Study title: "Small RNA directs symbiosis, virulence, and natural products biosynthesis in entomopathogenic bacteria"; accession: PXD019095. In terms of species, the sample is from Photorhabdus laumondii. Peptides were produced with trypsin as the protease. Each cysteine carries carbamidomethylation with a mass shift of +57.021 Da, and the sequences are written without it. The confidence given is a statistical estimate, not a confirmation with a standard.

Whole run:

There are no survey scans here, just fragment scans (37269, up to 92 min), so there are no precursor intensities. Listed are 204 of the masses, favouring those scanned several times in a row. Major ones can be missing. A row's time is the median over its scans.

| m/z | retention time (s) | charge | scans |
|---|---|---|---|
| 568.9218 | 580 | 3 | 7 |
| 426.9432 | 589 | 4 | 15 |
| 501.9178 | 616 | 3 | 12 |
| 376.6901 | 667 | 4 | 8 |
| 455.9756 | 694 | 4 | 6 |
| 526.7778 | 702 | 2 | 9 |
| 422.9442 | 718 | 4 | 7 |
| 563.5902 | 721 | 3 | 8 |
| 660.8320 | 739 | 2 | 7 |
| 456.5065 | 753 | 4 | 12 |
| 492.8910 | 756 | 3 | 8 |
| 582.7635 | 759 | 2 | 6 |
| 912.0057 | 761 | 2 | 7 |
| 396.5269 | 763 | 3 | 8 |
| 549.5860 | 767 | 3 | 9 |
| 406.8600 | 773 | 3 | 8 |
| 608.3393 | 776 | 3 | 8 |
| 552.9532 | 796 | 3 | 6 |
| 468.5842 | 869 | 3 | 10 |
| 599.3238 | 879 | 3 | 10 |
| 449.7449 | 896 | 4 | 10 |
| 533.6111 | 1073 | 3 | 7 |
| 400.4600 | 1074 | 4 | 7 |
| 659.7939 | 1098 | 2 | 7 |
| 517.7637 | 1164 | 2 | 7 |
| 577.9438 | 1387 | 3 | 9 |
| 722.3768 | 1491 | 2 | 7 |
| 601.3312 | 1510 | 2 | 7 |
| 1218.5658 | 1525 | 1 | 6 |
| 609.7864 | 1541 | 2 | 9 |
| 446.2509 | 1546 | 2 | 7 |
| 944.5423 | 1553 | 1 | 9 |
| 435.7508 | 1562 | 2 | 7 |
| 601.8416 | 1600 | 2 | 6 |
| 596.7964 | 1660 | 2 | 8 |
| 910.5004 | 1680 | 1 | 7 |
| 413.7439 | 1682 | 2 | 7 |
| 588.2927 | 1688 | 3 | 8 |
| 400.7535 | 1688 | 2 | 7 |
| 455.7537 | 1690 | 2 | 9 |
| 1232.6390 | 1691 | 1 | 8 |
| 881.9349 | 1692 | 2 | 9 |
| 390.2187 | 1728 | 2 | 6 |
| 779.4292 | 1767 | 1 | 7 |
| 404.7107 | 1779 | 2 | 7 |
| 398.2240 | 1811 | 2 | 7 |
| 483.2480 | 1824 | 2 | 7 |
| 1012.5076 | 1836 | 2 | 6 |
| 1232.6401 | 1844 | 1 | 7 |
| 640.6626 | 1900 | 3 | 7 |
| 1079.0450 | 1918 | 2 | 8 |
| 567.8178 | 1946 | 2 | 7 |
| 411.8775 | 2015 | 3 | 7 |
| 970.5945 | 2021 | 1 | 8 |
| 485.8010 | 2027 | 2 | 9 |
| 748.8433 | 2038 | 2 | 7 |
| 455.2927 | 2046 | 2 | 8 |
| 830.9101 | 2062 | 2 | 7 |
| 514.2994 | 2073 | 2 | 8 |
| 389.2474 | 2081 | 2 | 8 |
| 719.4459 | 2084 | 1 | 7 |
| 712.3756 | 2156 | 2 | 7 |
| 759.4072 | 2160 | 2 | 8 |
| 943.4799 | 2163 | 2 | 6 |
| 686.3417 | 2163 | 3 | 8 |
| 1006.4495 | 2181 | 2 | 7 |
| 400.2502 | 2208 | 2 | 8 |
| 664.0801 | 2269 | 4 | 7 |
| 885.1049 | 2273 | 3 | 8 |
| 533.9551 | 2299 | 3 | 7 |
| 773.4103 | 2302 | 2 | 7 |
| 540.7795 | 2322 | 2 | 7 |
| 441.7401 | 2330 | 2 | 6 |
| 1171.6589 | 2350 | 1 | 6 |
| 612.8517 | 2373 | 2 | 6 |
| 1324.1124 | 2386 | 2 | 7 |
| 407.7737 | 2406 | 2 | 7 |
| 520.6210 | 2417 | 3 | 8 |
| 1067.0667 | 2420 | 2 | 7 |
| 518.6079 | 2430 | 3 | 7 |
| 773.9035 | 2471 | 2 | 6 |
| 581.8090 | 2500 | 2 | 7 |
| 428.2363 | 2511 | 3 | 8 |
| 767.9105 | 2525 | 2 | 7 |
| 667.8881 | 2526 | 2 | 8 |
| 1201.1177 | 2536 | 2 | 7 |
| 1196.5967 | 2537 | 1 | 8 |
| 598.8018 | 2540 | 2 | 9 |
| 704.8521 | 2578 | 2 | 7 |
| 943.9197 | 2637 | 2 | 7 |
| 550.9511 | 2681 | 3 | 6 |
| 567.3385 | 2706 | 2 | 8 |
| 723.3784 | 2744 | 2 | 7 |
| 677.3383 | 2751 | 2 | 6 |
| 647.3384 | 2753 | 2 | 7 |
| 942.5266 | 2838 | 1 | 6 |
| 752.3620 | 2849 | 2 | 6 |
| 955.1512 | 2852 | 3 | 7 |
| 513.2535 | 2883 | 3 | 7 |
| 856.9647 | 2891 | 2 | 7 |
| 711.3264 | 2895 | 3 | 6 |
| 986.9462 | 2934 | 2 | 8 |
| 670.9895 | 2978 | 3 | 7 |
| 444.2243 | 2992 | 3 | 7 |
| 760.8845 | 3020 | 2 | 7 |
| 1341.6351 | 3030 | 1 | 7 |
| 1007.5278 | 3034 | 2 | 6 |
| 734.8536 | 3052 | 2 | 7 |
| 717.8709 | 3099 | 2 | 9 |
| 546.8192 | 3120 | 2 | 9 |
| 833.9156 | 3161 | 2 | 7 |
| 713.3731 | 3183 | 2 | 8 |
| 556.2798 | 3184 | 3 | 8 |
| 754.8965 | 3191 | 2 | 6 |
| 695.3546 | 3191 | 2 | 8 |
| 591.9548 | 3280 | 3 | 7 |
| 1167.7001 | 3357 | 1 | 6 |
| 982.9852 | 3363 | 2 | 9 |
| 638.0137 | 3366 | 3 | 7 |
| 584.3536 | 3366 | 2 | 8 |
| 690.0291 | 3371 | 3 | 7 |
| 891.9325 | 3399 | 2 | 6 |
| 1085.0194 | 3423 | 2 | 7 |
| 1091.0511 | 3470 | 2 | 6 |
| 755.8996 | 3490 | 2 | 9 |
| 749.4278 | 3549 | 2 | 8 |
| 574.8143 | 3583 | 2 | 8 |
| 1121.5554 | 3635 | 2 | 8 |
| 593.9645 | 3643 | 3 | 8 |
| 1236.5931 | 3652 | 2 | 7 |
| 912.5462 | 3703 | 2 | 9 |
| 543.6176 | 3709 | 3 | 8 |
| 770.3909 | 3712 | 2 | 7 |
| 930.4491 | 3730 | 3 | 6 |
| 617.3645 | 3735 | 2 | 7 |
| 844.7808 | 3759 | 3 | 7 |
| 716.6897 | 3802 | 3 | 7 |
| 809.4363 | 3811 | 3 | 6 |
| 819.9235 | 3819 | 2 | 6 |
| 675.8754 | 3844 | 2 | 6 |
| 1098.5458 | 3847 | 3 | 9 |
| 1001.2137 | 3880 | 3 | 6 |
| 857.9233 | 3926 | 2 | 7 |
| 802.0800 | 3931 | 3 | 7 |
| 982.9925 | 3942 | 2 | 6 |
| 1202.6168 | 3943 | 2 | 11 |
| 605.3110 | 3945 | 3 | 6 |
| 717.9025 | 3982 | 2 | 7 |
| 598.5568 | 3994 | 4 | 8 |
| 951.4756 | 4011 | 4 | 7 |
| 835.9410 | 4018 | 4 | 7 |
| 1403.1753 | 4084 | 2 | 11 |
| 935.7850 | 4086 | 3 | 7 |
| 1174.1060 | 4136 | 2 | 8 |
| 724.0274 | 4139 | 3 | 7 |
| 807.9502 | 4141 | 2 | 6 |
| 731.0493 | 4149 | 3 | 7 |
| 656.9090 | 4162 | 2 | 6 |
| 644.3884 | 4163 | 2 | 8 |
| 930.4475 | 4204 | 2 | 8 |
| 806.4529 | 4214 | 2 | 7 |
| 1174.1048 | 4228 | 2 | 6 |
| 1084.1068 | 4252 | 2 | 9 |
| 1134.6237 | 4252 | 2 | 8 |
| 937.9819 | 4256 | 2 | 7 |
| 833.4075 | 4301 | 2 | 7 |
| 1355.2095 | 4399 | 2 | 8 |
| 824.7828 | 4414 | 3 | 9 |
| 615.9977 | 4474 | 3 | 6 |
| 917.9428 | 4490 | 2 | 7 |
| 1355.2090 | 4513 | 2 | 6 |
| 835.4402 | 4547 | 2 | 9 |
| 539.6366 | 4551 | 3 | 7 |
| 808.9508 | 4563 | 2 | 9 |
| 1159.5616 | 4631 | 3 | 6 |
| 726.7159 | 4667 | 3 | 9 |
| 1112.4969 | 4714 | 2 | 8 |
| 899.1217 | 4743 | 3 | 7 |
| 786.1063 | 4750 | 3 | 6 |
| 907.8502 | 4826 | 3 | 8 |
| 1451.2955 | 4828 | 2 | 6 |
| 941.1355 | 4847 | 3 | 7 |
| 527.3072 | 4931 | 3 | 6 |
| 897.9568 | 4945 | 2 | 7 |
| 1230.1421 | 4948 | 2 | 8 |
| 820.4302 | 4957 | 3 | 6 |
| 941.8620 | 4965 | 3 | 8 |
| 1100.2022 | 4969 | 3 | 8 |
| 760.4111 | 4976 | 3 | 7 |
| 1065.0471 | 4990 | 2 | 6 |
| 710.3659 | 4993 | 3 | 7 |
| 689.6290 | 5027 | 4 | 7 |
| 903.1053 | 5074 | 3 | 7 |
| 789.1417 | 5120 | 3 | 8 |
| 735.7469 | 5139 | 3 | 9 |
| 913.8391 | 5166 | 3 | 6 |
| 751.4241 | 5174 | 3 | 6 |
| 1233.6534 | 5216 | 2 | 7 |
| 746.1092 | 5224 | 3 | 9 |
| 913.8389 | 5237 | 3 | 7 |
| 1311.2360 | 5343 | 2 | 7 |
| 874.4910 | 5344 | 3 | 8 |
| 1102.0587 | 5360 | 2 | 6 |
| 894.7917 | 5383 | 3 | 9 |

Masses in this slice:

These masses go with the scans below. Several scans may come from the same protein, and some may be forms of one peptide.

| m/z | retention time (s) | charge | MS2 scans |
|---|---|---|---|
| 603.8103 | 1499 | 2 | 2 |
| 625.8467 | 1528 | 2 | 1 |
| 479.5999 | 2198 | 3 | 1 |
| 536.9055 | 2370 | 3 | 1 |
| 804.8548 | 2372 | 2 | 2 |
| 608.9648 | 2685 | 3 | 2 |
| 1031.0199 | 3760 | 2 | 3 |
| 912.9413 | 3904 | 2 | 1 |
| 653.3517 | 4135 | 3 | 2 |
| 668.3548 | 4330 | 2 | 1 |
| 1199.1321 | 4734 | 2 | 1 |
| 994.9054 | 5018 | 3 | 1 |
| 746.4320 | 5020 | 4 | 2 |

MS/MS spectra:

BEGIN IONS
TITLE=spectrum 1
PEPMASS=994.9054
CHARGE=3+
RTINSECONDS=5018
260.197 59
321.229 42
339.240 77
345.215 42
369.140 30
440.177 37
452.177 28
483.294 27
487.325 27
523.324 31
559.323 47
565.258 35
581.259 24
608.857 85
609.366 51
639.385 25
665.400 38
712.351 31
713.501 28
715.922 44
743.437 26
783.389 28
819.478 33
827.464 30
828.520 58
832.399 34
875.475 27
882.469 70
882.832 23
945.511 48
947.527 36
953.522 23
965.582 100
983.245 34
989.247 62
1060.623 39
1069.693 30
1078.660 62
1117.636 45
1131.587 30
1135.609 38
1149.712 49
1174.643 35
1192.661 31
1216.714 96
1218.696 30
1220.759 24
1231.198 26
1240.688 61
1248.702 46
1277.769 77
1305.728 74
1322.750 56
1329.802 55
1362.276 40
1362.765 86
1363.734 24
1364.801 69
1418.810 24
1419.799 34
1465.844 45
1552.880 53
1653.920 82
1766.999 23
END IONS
Candidate: KPLPSPAQQLGVITSTSGAALHDILNILK 0.99
From: Exodeoxyribonuclease 7 large subunit (xseA, Q7N3K2)
Identified fragments: 965.582 [y8], 1216.714 [b12], 1362.765 [b27++ isotope], 608.857 [b12++], 1653.920 [y16], 1277.769 [y12], 339.240 [b3], 1305.728 [b26++], 1364.801 [y13], 989.247 [precursor-NH3+++], 1078.660 [y9], 260.197 [y2], 828.520 [y7], 1322.750 [y26++], 1329.802 [b13], 1552.880 [y15], 609.366 [b12++ isotope], 1149.712 [y10], 559.323 [b11++], 1248.702 [b25++], 1117.636 [b11], 1465.844 [y14], 715.922 [b14++], 321.229 [b3-H2O], 1362.276 [b27++], 1060.623 [b10], 1135.609 [b23++], 665.400 [b13++], 947.527 [b9], 819.478 [b8], 523.324 [b5], 827.464 [y16++], 713.501 [y6], 483.294 [y8++], 875.475 [y17-NH3++], 487.325 [y4], 639.385 [y12++], 1220.759 [y11], 1418.810 [b28++], 1766.999 [y17], 953.522 [y19-NH3++]

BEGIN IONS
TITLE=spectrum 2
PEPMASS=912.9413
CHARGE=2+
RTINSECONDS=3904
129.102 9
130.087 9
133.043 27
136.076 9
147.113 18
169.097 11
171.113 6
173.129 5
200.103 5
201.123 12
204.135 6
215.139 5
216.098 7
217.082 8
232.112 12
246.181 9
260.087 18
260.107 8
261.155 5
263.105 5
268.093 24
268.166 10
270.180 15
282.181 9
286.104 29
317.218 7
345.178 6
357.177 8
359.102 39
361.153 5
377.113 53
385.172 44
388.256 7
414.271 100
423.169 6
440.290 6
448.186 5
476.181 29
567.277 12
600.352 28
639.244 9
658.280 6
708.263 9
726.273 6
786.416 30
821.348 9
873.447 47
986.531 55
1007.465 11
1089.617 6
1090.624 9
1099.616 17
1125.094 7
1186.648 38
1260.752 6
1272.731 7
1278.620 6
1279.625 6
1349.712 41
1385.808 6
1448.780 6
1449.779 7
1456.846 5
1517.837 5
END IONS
Candidate: DTCVYSIISGEWPAVK 0.90
From: GNAT family N-acetyltransferase (GPY51_09185, A0A6L9JIH2)
Identified fragments: 414.271 [y4], 986.531 [y9], 377.113 [b3], 873.447 [y8], 1349.712 [y12], 359.102 [b3-H2O], 1186.648 [y11], 786.416 [y7], 476.181 [b4], 600.352 [y5], 133.043 [C(cam) immonium], 147.113 [y1], 1099.616 [y10], 201.123 [int SI], 232.112 [int CV-CO], 169.097 [int PA], 268.166 [int PAV], 136.076 [Y immonium], 130.087 [y1-NH3], 246.181 [y2], 129.102 [y1-H2O], 708.263 [b6-H2O], 821.348 [b7-H2O], 639.244 [b5], 217.082 [b2], 260.107 [int CV], 317.218 [y3], 1449.779 [y13 isotope], 171.113 [int AV], 423.169 [int CVY], 726.273 [b6], 1448.780 [y13], 448.186 [a4], 173.129 [int SI-CO], 361.153 [int TCV]

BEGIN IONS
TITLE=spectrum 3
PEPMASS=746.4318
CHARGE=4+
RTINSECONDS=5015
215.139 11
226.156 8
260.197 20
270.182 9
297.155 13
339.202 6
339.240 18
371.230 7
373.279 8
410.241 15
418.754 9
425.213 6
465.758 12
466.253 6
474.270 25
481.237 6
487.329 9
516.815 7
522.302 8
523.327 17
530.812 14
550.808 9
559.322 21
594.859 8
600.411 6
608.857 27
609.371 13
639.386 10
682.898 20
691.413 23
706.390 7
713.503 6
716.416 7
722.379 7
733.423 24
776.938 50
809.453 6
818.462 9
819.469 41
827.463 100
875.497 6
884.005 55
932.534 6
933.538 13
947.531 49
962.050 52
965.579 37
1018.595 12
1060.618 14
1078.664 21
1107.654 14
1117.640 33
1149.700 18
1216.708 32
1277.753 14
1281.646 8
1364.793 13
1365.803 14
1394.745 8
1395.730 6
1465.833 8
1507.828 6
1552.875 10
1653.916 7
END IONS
The same neutral mass as scan 1, in a different charge state and at about the same time. Shared peaks include scan 1's y10, y12, y12++, y13, y14, y15, y16 and y16++.
Candidate: KPLPSPAQQLGVITSTSGAALHDILNILK 0.99
From: Exodeoxyribonuclease 7 large subunit (xseA, Q7N3K2)
Identified fragments: 827.463 [y16++], 884.005 [y17++], 962.050 [y19++], 776.938 [y15++], 947.531 [b9], 819.469 [b8], 965.579 [y8], 1117.640 [b11], 1216.708 [b12], 608.857 [b12++], 474.270 [b9++], 733.423 [y14++], 691.413 [b7], 1078.664 [y9], 559.322 [b11++], 682.898 [y13++], 260.197 [y2], 339.240 [b3], 1149.700 [y10], 523.327 [b5], 410.241 [b8++], 1365.803 [y13 isotope], 1277.753 [y12], 530.812 [b10++], 1060.618 [b10], 1364.793 [y13], 933.538 [y18++], 297.155 [int PAQ], 465.758 [b9-NH3++], 1018.595 [y20++], 215.139 [int IT], 639.386 [y12++], 1552.875 [y15], 270.182 [int LGV], 487.329 [y4], 818.462 [y16-H2O++], 550.808 [b11-NH3++], 226.156 [b2], 522.302 [b10-NH3++], 373.279 [y3], 1465.833 [y14], 371.230 [int GVIT], 1653.916 [y16], 466.253 [b9-NH3++ isotope], 481.237 [int PSPAQ], 875.497 [y17-NH3++], 425.213 [int PAQQ], 600.411 [y5]

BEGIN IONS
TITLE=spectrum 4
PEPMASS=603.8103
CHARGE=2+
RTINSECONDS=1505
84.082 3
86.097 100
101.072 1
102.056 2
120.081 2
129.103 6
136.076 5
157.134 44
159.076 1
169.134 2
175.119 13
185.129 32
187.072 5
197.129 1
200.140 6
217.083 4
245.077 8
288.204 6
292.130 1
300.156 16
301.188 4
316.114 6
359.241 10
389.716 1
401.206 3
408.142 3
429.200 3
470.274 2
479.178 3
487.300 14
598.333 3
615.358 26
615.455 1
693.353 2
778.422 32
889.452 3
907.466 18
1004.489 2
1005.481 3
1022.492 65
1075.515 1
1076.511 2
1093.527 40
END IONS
Candidate: IADEYQQALR 0.99
From: 6-phosphogluconate dehydrogenase, decarboxylating (gndA, A0A6L9JIG6)
Identified fragments: 86.097 [L/I immonium], 1022.492 [y8], 157.134 [a2], 1093.527 [y9], 778.422 [y6], 185.129 [b2], 615.358 [y5], 907.466 [y7], 300.156 [b3], 487.300 [y4], 175.119 [y1], 359.241 [y3], 245.077 [int DE], 316.114 [int ADE], 288.204 [y2], 136.076 [Y immonium], 187.072 [int AD], 217.083 [int DE-CO], 598.333 [y5-NH3], 889.452 [y7-H2O], 401.206 [a4], 429.200 [b4], 479.178 [int ADEY], 408.142 [int DEY], 470.274 [y4-NH3], 1076.511 [y9-NH3], 1004.489 [y8-H2O], 102.056 [E immonium], 1075.515 [y9-H2O], 159.076 [int AD-CO], 389.716 [y6++], 101.072 [Q immonium], 292.130 [int YQ]

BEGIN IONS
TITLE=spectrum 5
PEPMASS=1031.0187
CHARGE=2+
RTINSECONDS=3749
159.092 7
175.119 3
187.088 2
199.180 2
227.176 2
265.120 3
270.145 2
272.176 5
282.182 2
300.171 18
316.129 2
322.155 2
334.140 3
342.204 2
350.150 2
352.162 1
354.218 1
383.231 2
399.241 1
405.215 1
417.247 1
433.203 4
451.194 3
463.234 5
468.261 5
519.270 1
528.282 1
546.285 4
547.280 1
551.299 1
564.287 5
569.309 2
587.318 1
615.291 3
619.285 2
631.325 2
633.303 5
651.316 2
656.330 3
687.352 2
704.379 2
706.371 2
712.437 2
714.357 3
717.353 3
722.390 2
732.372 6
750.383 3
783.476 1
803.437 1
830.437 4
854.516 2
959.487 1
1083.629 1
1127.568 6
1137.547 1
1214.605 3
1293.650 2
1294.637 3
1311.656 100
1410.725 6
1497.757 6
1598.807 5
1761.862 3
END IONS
Candidate: LWYTSVPSPAELGNEIER 0.99
From: GNAT family N-acetyltransferase (GPY51_09185, A0A6L9JIH2)
Identified fragments: 1311.656 [y12], 300.171 [b2], 159.092 [W immonium], 732.372 [b6-H2O], 1127.568 [y10], 1410.725 [y13], 1497.757 [y14], 564.287 [b4], 1598.807 [y15], 272.176 [a2], 463.234 [b3], 633.303 [b5-H2O], 546.285 [y4], 830.437 [y7], 1214.605 [y11], 1294.637 [y12-NH3], 717.353 [y6], 750.383 [b6], 175.119 [y1], 265.120 [int YT], 451.194 [int WYT], 1761.862 [y16], 656.330 [y12++], 350.150 [int WY], 1293.650 [y12-H2O], 722.390 [a6], 322.155 [int WY-CO], 651.316 [b5], 959.487 [y8], 417.247 [y3], 399.241 [y3-H2O], 528.282 [y4-H2O], 547.280 [y4 isotope]

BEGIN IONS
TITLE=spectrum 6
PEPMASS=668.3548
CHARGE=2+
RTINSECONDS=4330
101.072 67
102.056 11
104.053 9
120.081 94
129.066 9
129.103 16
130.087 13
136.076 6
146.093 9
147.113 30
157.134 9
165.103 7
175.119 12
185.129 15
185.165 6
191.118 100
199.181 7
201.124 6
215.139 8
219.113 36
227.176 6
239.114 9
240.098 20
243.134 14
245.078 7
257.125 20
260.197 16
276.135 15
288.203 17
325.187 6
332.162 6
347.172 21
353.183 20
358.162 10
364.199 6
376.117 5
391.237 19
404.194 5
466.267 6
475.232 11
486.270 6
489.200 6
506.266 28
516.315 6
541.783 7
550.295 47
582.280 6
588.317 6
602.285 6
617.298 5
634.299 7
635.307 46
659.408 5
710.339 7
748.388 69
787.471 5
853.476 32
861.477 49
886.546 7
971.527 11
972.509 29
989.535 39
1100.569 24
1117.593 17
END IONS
Candidate: AFQQLLEDMLK 0.99
From: Multifunctional transcriptional regulator/nicotinamide-nucleotide adenylyltransferase/ribosylnicotinamide kinase NadR (nadR, A0A6L9JV99)
Identified fragments: 191.118 [a2], 120.081 [F immonium], 748.388 [y6], 101.072 [Q immonium], 861.477 [y7], 550.295 [y9-H2O++], 635.307 [y5], 989.535 [y8], 219.113 [b2], 147.113 [y1], 972.509 [y8-NH3], 506.266 [y4], 1100.569 [y9-NH3], 347.172 [b3], 257.125 [int QQ], 391.237 [y3], 1117.593 [y9], 129.103 [y1-H2O], 260.197 [y2], 276.135 [int FQ], 243.134 [int LE], 130.087 [y1-NH3], 971.527 [y8-H2O], 102.056 [E immonium], 475.232 [b4], 358.162 [int LED], 104.053 [M immonium], 215.139 [int LE-CO], 199.181 [int LL-CO], 245.078 [int ED], 588.317 [b5], 227.176 [int LL], 489.200 [int LEDM], 486.270 [y8-H2O++], 617.298 [y5-H2O], 376.117 [int EDM], 404.194 [int FQQ]

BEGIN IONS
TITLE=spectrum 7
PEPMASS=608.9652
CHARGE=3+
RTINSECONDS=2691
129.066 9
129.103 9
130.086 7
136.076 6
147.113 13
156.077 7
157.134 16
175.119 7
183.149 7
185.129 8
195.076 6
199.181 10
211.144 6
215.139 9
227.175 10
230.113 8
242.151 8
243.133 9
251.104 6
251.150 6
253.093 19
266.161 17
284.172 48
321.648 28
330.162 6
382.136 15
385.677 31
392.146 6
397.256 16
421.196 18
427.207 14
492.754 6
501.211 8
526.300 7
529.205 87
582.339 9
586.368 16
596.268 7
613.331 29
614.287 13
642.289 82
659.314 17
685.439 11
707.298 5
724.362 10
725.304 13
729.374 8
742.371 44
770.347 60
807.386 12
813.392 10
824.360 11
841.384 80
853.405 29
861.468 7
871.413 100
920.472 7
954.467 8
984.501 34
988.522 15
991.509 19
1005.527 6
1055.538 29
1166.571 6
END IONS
Candidate: HDEFLQAIEESELHK 0.99
From: GNAT family N-acetyltransferase (GPY51_09185, A0A6L9JIH2)
Identified fragments: 871.413 [y7], 529.205 [b4], 642.289 [b5], 841.384 [b7], 770.347 [b6], 284.172 [y2], 742.371 [y6], 984.501 [y8], 385.677 [b6++], 613.331 [y5], 853.405 [y7-H2O], 1055.538 [y9], 321.648 [b5++], 253.093 [b2], 421.196 [b7++], 266.161 [y2-H2O], 397.256 [y3], 157.134 [int AI-CO], 382.136 [b3], 427.207 [y7-H2O++], 614.287 [a5], 147.113 [y1], 824.360 [b7-NH3], 724.362 [y6-H2O], 813.392 [a7], 129.103 [y1-H2O], 215.139 [int IE-CO], 243.133 [int IE], 501.211 [a4], 954.467 [b8], 185.129 [int AI], 242.151 [int LQ], 526.300 [y4], 130.086 [y1-NH3], 251.150 [int LH], 1166.571 [y10-NH3], 492.754 [y8++], 330.162 [int SEL], 392.146 [int DEF]
Probably mixed in: RPASVAM(ox)INDAVALINR (3+), giving 175.119 [y1], 582.339 [b6], 586.368 [y5], 685.439 [y6], 729.374 [b7]

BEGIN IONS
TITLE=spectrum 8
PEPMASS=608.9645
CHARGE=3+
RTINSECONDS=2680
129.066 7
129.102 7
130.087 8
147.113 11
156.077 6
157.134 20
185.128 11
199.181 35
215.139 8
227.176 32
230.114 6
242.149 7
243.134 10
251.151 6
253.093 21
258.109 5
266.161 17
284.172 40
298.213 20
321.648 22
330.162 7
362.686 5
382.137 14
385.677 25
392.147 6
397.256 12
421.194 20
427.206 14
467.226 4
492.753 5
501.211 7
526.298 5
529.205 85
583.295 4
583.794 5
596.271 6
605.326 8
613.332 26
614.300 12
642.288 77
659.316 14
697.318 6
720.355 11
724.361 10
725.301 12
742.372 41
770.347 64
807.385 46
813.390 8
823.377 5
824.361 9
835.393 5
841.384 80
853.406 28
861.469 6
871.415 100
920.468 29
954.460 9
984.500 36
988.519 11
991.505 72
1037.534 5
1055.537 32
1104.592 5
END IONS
Same precursor as scan 7 and at about the same time. The peaks in common include that scan's y3, y4, y5, y6, y7, y8, y8++ and y9.
Candidate: HDEFLQAIEESELHK 0.99
From: GNAT family N-acetyltransferase (GPY51_09185, A0A6L9JIH2)
Identified fragments: 871.415 [y7], 529.205 [b4], 841.384 [b7], 642.288 [b5], 770.347 [b6], 742.372 [y6], 284.172 [y2], 984.500 [y8], 1055.537 [y9], 853.406 [y7-H2O], 613.332 [y5], 385.677 [b6++], 321.648 [b5++], 253.093 [b2], 157.134 [int AI-CO], 421.194 [b7++], 266.161 [y2-H2O], 382.137 [b3], 427.206 [y7-H2O++], 614.300 [a5], 397.256 [y3], 147.113 [y1], 185.128 [int AI], 724.361 [y6-H2O], 243.134 [int IE], 954.460 [b8], 824.361 [b7-NH3], 813.390 [a7], 215.139 [int IE-CO], 130.087 [y1-NH3], 129.102 [y1-H2O], 242.149 [int LQ], 501.211 [a4], 330.162 [int SEL], 392.147 [int DEF], 251.151 [int LH], 526.298 [y4], 823.377 [b7-H2O], 362.686 [y6-H2O++], 492.753 [y8++], 583.794 [y10-NH3++], 1037.534 [y9-H2O], 583.295 [y10-H2O++], 467.226 [int SELH]

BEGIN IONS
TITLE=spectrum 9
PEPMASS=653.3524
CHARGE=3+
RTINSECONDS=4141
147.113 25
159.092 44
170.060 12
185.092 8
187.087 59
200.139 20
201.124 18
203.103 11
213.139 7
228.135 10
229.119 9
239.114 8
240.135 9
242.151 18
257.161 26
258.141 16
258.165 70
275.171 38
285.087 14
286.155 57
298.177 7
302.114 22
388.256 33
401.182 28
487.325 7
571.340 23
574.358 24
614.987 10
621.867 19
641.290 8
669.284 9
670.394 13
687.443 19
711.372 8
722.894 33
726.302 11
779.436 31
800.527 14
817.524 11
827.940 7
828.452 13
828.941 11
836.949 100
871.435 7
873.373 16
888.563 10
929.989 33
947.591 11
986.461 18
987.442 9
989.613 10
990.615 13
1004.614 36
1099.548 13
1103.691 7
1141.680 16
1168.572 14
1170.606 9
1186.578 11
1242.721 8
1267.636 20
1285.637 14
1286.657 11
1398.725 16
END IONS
Candidate: VWDLSDTHGFILSVIQK 0.99
From: Uncharacterized protein (GPY51_07825, A0A6L9JM05)
Identified fragments: 836.949 [y15++], 286.155 [b2], 159.092 [W immonium], 275.171 [y2], 1004.614 [y9], 929.989 [y16++], 722.894 [y13++], 388.256 [y3], 779.436 [y14++], 401.182 [b3], 257.161 [y2-H2O], 147.113 [y1], 574.358 [y5], 571.340 [y10++], 302.114 [int WD], 621.867 [y11++], 687.443 [y6], 242.151 [int IQ], 201.124 [int LS], 1141.680 [y10], 800.527 [y7], 828.452 [y15-H2O++ isotope], 828.941 [y15-H2O++ 2nd isotope], 947.591 [y8], 229.119 [int DL], 239.114 [int TH], 1242.721 [y11], 827.940 [y15-H2O++], 487.325 [y4]

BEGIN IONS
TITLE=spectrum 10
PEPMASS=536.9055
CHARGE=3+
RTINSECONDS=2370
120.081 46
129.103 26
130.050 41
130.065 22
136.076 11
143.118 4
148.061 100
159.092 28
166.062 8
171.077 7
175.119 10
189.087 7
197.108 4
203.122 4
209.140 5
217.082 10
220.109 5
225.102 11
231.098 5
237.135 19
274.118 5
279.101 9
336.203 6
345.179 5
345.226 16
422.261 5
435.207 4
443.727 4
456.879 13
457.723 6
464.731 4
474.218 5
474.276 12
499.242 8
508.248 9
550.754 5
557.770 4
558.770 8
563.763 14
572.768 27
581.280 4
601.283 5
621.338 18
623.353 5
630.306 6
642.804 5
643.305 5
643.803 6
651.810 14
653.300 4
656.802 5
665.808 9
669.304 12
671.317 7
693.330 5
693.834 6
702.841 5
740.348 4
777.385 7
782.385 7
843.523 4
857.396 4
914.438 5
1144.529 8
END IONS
Candidate: TDKEGVFHTEWME 0.99
From: 6-phosphogluconate dehydrogenase, decarboxylating (gndA, A0A6L9JIG6)
Identified fragments: 148.061 [y1], 120.081 [F immonium], 130.050 [y1-H2O], 159.092 [W immonium], 572.768 [b10++], 563.763 [b10-H2O++], 217.082 [b2], 279.101 [y2], 665.808 [b11++], 508.248 [b9++], 499.242 [b9-H2O++], 1144.529 [b10], 189.087 [a2], 777.385 [b7], 457.723 [b8++], 630.306 [b6], 914.438 [b8], 474.218 [b4], 656.802 [b11-H2O++], 231.098 [int TE], 345.179 [b3]

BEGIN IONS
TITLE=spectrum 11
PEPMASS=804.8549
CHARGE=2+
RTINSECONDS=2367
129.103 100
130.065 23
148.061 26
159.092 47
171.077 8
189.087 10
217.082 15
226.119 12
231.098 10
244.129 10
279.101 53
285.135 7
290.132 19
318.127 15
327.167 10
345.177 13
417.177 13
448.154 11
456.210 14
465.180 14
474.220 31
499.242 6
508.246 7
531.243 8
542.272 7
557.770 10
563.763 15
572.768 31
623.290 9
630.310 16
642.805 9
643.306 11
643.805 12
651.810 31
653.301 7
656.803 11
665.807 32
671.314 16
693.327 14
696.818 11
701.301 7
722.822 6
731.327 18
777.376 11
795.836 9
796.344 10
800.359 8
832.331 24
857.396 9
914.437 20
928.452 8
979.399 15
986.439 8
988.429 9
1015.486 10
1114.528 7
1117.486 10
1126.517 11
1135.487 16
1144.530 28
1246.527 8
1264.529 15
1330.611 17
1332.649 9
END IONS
The same neutral mass as scan 10, at another charge and at about the same time. Shared peaks include scan 10's b7, b8, b9++, b10, b10++, b11++, y1 and y2.
Candidate: TDKEGVFHTEWME 0.99
From: 6-phosphogluconate dehydrogenase, decarboxylating (gndA, A0A6L9JIG6)
Identified fragments: 279.101 [y2], 159.092 [W immonium], 665.807 [b11++], 474.220 [b4], 572.768 [b10++], 1144.530 [b10], 148.061 [y1], 832.331 [y6], 914.437 [b8], 290.132 [int WM-CO], 731.327 [b12++], 1330.611 [b11], 630.310 [b6], 1135.487 [y9], 217.082 [b2], 563.763 [b10-H2O++], 979.399 [y7], 1264.529 [y10], 318.127 [int WM], 465.180 [y3], 456.210 [b4-H2O], 417.177 [int TEW], 345.177 [b3], 777.376 [b7], 656.803 [b11-H2O++], 696.818 [y11++], 1126.517 [b10-H2O], 244.129 [int DK], 796.344 [precursor-NH3++], 1117.486 [y9-H2O], 1015.486 [b9], 327.167 [b3-H2O], 189.087 [a2], 231.098 [int TE], 531.243 [b5], 1246.527 [y10-H2O], 508.246 [b9++], 285.135 [int FH], 499.242 [b9-H2O++]

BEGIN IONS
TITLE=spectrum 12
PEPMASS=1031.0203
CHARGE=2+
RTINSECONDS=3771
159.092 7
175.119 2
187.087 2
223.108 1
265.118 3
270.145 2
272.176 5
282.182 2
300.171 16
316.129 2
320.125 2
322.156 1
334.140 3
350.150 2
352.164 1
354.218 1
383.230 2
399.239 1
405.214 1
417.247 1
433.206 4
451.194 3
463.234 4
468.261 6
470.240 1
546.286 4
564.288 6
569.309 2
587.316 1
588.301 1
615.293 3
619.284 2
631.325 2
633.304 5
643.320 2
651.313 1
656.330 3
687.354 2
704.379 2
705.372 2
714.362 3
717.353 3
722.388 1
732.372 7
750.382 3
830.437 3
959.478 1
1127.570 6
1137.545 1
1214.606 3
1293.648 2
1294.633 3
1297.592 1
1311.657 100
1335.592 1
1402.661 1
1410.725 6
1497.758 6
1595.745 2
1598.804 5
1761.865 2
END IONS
Same precursor as scan 5 and at about the same time. Shared peaks include that scan's y10, y11, y12, y12++, y13, y14, y15 and y16.
Candidate: LWYTSVPSPAELGNEIER 0.99
From: GNAT family N-acetyltransferase (GPY51_09185, A0A6L9JIH2)
Identified fragments: 1311.657 [y12], 300.171 [b2], 159.092 [W immonium], 732.372 [b6-H2O], 1127.570 [y10], 1410.725 [y13], 1497.758 [y14], 564.288 [b4], 633.304 [b5-H2O], 272.176 [a2], 1598.804 [y15], 463.234 [b3], 546.286 [y4], 265.118 [int YT], 830.437 [y7], 1214.606 [y11], 451.194 [int WYT], 717.353 [y6], 656.330 [y12++], 750.382 [b6], 1294.633 [y12-NH3], 1761.865 [y16], 175.119 [y1], 350.150 [int WY], 1293.648 [y12-H2O], 651.313 [b5], 722.388 [a6], 959.478 [y8], 322.156 [int WY-CO], 417.247 [y3], 399.239 [y3-H2O]

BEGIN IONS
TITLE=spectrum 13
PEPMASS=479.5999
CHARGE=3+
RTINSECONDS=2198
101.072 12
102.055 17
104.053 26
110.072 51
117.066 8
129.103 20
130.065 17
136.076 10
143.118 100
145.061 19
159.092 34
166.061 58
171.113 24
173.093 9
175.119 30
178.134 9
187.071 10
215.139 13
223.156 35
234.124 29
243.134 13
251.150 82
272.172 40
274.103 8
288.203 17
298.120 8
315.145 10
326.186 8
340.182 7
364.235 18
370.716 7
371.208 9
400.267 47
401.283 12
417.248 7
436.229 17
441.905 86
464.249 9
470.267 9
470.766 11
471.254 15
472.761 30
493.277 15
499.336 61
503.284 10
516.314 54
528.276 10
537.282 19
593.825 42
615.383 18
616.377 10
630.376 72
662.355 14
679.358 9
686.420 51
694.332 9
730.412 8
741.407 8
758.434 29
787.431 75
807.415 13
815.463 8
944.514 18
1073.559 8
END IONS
Candidate: IHLEWQMVKPR 0.99
From: GNAT family N-acetyltransferase (GPY51_09185, A0A6L9JIH2)
Identified fragments: 441.905 [y10+++], 251.150 [b2], 630.376 [y5], 499.336 [y4], 110.072 [H immonium], 400.267 [y3], 593.825 [y9++], 272.172 [y2], 223.156 [a2], 159.092 [W immonium], 175.119 [y1], 472.761 [y7++], 758.434 [y6], 104.053 [M immonium], 537.282 [y8++], 944.514 [y7], 364.235 [b3], 102.055 [E immonium], 493.277 [b4], 662.355 [y10++], 215.139 [int LE-CO], 807.415 [b6], 243.134 [int LE], 101.072 [Q immonium], 528.276 [y8-H2O++], 315.145 [int WQ], 464.249 [y7-NH3++], 679.358 [b5], 371.208 [y6-NH3++], 1073.559 [y8], 741.407 [y6-NH3], 340.182 [b5++]

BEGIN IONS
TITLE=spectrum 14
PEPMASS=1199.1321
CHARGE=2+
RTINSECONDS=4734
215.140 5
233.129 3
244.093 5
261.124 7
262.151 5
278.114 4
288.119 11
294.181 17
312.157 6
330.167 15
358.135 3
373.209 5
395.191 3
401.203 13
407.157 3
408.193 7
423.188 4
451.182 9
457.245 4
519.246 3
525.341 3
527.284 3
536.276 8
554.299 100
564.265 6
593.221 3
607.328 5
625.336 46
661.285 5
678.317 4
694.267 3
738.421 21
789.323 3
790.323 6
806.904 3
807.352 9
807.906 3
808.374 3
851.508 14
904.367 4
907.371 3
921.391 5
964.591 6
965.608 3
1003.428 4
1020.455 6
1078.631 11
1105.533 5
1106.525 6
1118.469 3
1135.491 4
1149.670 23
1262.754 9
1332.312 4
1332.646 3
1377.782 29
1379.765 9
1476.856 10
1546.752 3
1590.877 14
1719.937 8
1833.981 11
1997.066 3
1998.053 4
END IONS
Candidate: ITDAYNENVDIANLLLAPYFK 0.90
From: 6-phosphogluconate dehydrogenase, decarboxylating (gndA, A0A6L9JIG6)
Identified fragments: 554.299 [y4], 625.336 [y5], 1377.782 [y12], 1149.670 [y10], 738.421 [y6], 294.181 [y2], 330.167 [b3], 851.508 [y7], 1590.877 [y14], 401.203 [b4], 288.119 [int TDA], 1833.981 [y16], 1078.631 [y9], 1476.856 [y13], 451.182 [int TDAY], 1262.754 [y11], 807.352 [b7], 536.276 [a5], 1719.937 [y15], 261.124 [int PY], 408.193 [int PYF], 1020.455 [b9], 312.157 [b3-H2O], 964.591 [y8], 564.265 [b5], 790.323 [b7-NH3], 661.285 [b6-NH3], 215.140 [b2], 921.391 [b8], 244.093 [int NE], 373.209 [a4], 904.367 [b8-NH3], 678.317 [b6], 1003.428 [b9-NH3], 457.245 [y3], 278.114 [int YN], 1135.491 [b10], 233.129 [int PY-CO], 1118.469 [b10-NH3], 358.135 [int NEN], 965.608 [y8 isotope], 407.157 [int YNE], 1546.752 [b14]

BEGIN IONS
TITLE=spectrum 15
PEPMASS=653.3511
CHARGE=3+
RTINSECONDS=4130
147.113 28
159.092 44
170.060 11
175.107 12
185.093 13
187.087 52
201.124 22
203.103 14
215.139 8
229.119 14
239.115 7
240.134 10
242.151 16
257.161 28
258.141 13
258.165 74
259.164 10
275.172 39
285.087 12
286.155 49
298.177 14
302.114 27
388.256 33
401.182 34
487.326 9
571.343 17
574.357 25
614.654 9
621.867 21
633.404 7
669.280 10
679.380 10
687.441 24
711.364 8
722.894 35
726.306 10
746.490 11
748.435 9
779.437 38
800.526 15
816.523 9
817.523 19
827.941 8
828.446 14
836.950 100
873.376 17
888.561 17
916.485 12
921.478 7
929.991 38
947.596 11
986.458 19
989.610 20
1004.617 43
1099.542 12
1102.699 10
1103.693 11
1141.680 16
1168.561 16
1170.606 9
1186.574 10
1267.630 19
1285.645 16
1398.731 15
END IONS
The same precursor as scan 9 and at about the same time. The peaks in common include that scan's y9, y10, y10++, y11++, y13++, y14++, y15++ and y16++.
Candidate: VWDLSDTHGFILSVIQK 0.99
From: Uncharacterized protein (GPY51_07825, A0A6L9JM05)
Identified fragments: 836.950 [y15++], 286.155 [b2], 159.092 [W immonium], 1004.617 [y9], 275.172 [y2], 929.991 [y16++], 779.437 [y14++], 722.894 [y13++], 401.182 [b3], 388.256 [y3], 147.113 [y1], 257.161 [y2-H2O], 302.114 [int WD], 574.357 [y5], 687.441 [y6], 201.124 [int LS], 621.867 [y11++], 571.343 [y10++], 242.151 [int IQ], 1141.680 [y10], 800.526 [y7], 229.119 [int DL], 828.446 [y15-H2O++ isotope], 947.596 [y8], 679.380 [y12++], 487.326 [y4], 827.941 [y15-H2O++], 921.478 [y16-NH3++], 239.115 [int TH]

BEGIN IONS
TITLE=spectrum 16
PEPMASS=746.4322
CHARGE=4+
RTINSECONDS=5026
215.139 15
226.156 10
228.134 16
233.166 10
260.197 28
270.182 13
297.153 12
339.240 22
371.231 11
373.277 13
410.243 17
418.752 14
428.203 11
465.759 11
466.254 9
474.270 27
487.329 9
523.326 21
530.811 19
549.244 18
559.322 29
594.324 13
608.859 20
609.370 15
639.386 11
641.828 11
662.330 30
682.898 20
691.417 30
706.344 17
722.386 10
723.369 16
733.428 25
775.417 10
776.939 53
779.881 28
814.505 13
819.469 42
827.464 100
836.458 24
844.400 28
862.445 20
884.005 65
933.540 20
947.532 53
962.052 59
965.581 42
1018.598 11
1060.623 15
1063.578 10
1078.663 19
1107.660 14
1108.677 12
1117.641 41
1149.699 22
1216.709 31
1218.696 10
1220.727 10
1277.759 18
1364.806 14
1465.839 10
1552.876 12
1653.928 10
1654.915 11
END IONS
The same precursor as scan 3 and at about the same time. Recurring here: scan 3's y15, y15++, y16, y16++, y17++, y18++, y19++ and y20++.
Candidate: KPLPSPAQQLGVITSTSGAALHDILNILK 0.99
From: Exodeoxyribonuclease 7 large subunit (xseA, Q7N3K2)
Identified fragments: 827.464 [y16++], 884.005 [y17++], 962.052 [y19++], 947.532 [b9], 776.939 [y15++], 819.469 [b8], 965.581 [y8], 1117.641 [b11], 1216.709 [b12], 691.417 [b7], 559.322 [b11++], 260.197 [y2], 474.270 [b9++], 733.428 [y14++], 1149.699 [y10], 339.240 [b3], 523.326 [b5], 608.859 [b12++], 682.898 [y13++], 933.540 [y18++], 1078.663 [y9], 530.811 [b10++], 1277.759 [y12], 410.243 [b8++], 228.134 [int LN], 215.139 [int IT], 609.370 [b12++ isotope], 1060.623 [b10], 1364.806 [y13], 270.182 [int LGV], 373.277 [y3], 297.153 [int PAQ], 1552.876 [y15], 371.231 [int GVIT], 639.386 [y12++], 1654.915 [y16 isotope], 1018.598 [y20++], 465.759 [b9-NH3++], 226.156 [b2], 1465.839 [y14], 1220.727 [y11], 1653.928 [y16], 487.329 [y4], 466.254 [b9-NH3++ isotope]

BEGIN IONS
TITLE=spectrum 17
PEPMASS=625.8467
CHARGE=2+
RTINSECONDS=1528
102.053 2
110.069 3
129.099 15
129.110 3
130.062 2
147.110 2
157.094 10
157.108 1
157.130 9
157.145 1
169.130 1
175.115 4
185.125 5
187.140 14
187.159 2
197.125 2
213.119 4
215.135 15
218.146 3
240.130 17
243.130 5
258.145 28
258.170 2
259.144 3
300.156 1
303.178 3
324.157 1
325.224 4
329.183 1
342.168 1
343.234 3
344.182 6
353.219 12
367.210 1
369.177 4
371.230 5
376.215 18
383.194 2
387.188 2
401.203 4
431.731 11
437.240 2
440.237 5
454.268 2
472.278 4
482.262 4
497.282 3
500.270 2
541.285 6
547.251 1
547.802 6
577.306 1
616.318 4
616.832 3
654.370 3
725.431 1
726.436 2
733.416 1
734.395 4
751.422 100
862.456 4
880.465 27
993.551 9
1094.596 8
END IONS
Candidate: GVTLEPLTHQR 0.99
From: GNAT family N-acetyltransferase (GPY51_09185, A0A6L9JIH2)
Identified fragments: 751.422 [y6], 258.145 [b3], 880.465 [y7], 376.215 [y6++], 215.135 [int TL], 187.140 [int TL-CO], 353.219 [b4-H2O], 431.731 [y7-H2O++], 993.551 [y8], 1094.596 [y9], 344.182 [int TLE], 547.802 [y9++], 541.285 [y4], 371.230 [b4], 440.237 [y3], 243.130 [int LE], 862.456 [y7-H2O], 734.395 [y6-NH3], 472.278 [a5], 482.262 [b5-H2O], 303.178 [y2], 654.370 [y5], 343.234 [a4], 497.282 [y8++], 259.144 [b3 isotope], 500.270 [b5], 197.125 [int TL-H2O], 102.053 [E immonium], 367.210 [y6-H2O++], 157.108 [y1-H2O], 733.416 [y6-H2O], 577.306 [int PLTHQ]

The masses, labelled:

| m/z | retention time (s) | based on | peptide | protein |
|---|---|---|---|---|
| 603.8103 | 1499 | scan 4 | IADEYQQALR | gndA |
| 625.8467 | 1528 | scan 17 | GVTLEPLTHQR | GNAT family N-acetyltransferase (A0A6L9JIH2) |
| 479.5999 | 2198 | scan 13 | IHLEWQMVKPR | GNAT family N-acetyltransferase (A0A6L9JIH2) |
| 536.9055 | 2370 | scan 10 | TDKEGVFHTEWME | gndA |
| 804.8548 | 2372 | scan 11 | TDKEGVFHTEWME | gndA |
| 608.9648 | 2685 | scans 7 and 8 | HDEFLQAIEESELHK | GNAT family N-acetyltransferase (A0A6L9JIH2) |
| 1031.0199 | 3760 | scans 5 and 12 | LWYTSVPSPAELGNEIER | GNAT family N-acetyltransferase (A0A6L9JIH2) |
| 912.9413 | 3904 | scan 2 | DTCVYSIISGEWPAVK | GNAT family N-acetyltransferase (A0A6L9JIH2) |
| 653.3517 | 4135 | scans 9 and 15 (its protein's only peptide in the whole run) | VWDLSDTHGFILSVIQK | Uncharacterized protein (A0A6L9JM05) (rests on one peptide) |
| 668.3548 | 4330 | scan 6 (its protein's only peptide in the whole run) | AFQQLLEDMLK | nadR (rests on one peptide) |
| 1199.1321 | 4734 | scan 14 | ITDAYNENVDIANLLLAPYFK | gndA |
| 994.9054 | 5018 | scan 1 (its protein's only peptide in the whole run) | KPLPSPAQQLGVITSTSGAALHDILNILK | xseA (rests on one peptide) |
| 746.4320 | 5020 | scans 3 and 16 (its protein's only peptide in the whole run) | KPLPSPAQQLGVITSTSGAALHDILNILK | xseA (rests on one peptide) |

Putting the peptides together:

- Scans 2, 5, 7, 8, 12, 13 and 17: 5 peptides of GNAT family N-acetyltransferase (GPY51_09185, A0A6L9JIH2). These scans cover residues 15-58 and 173-199 of its 199 residues.
- Scans 4, 10, 11 and 14: 3 peptides of 6-phosphogluconate dehydrogenase, decarboxylating (gndA, A0A6L9JIG6). These scans cover residues 374-394, 396-405 and 456-468 of its 468 residues.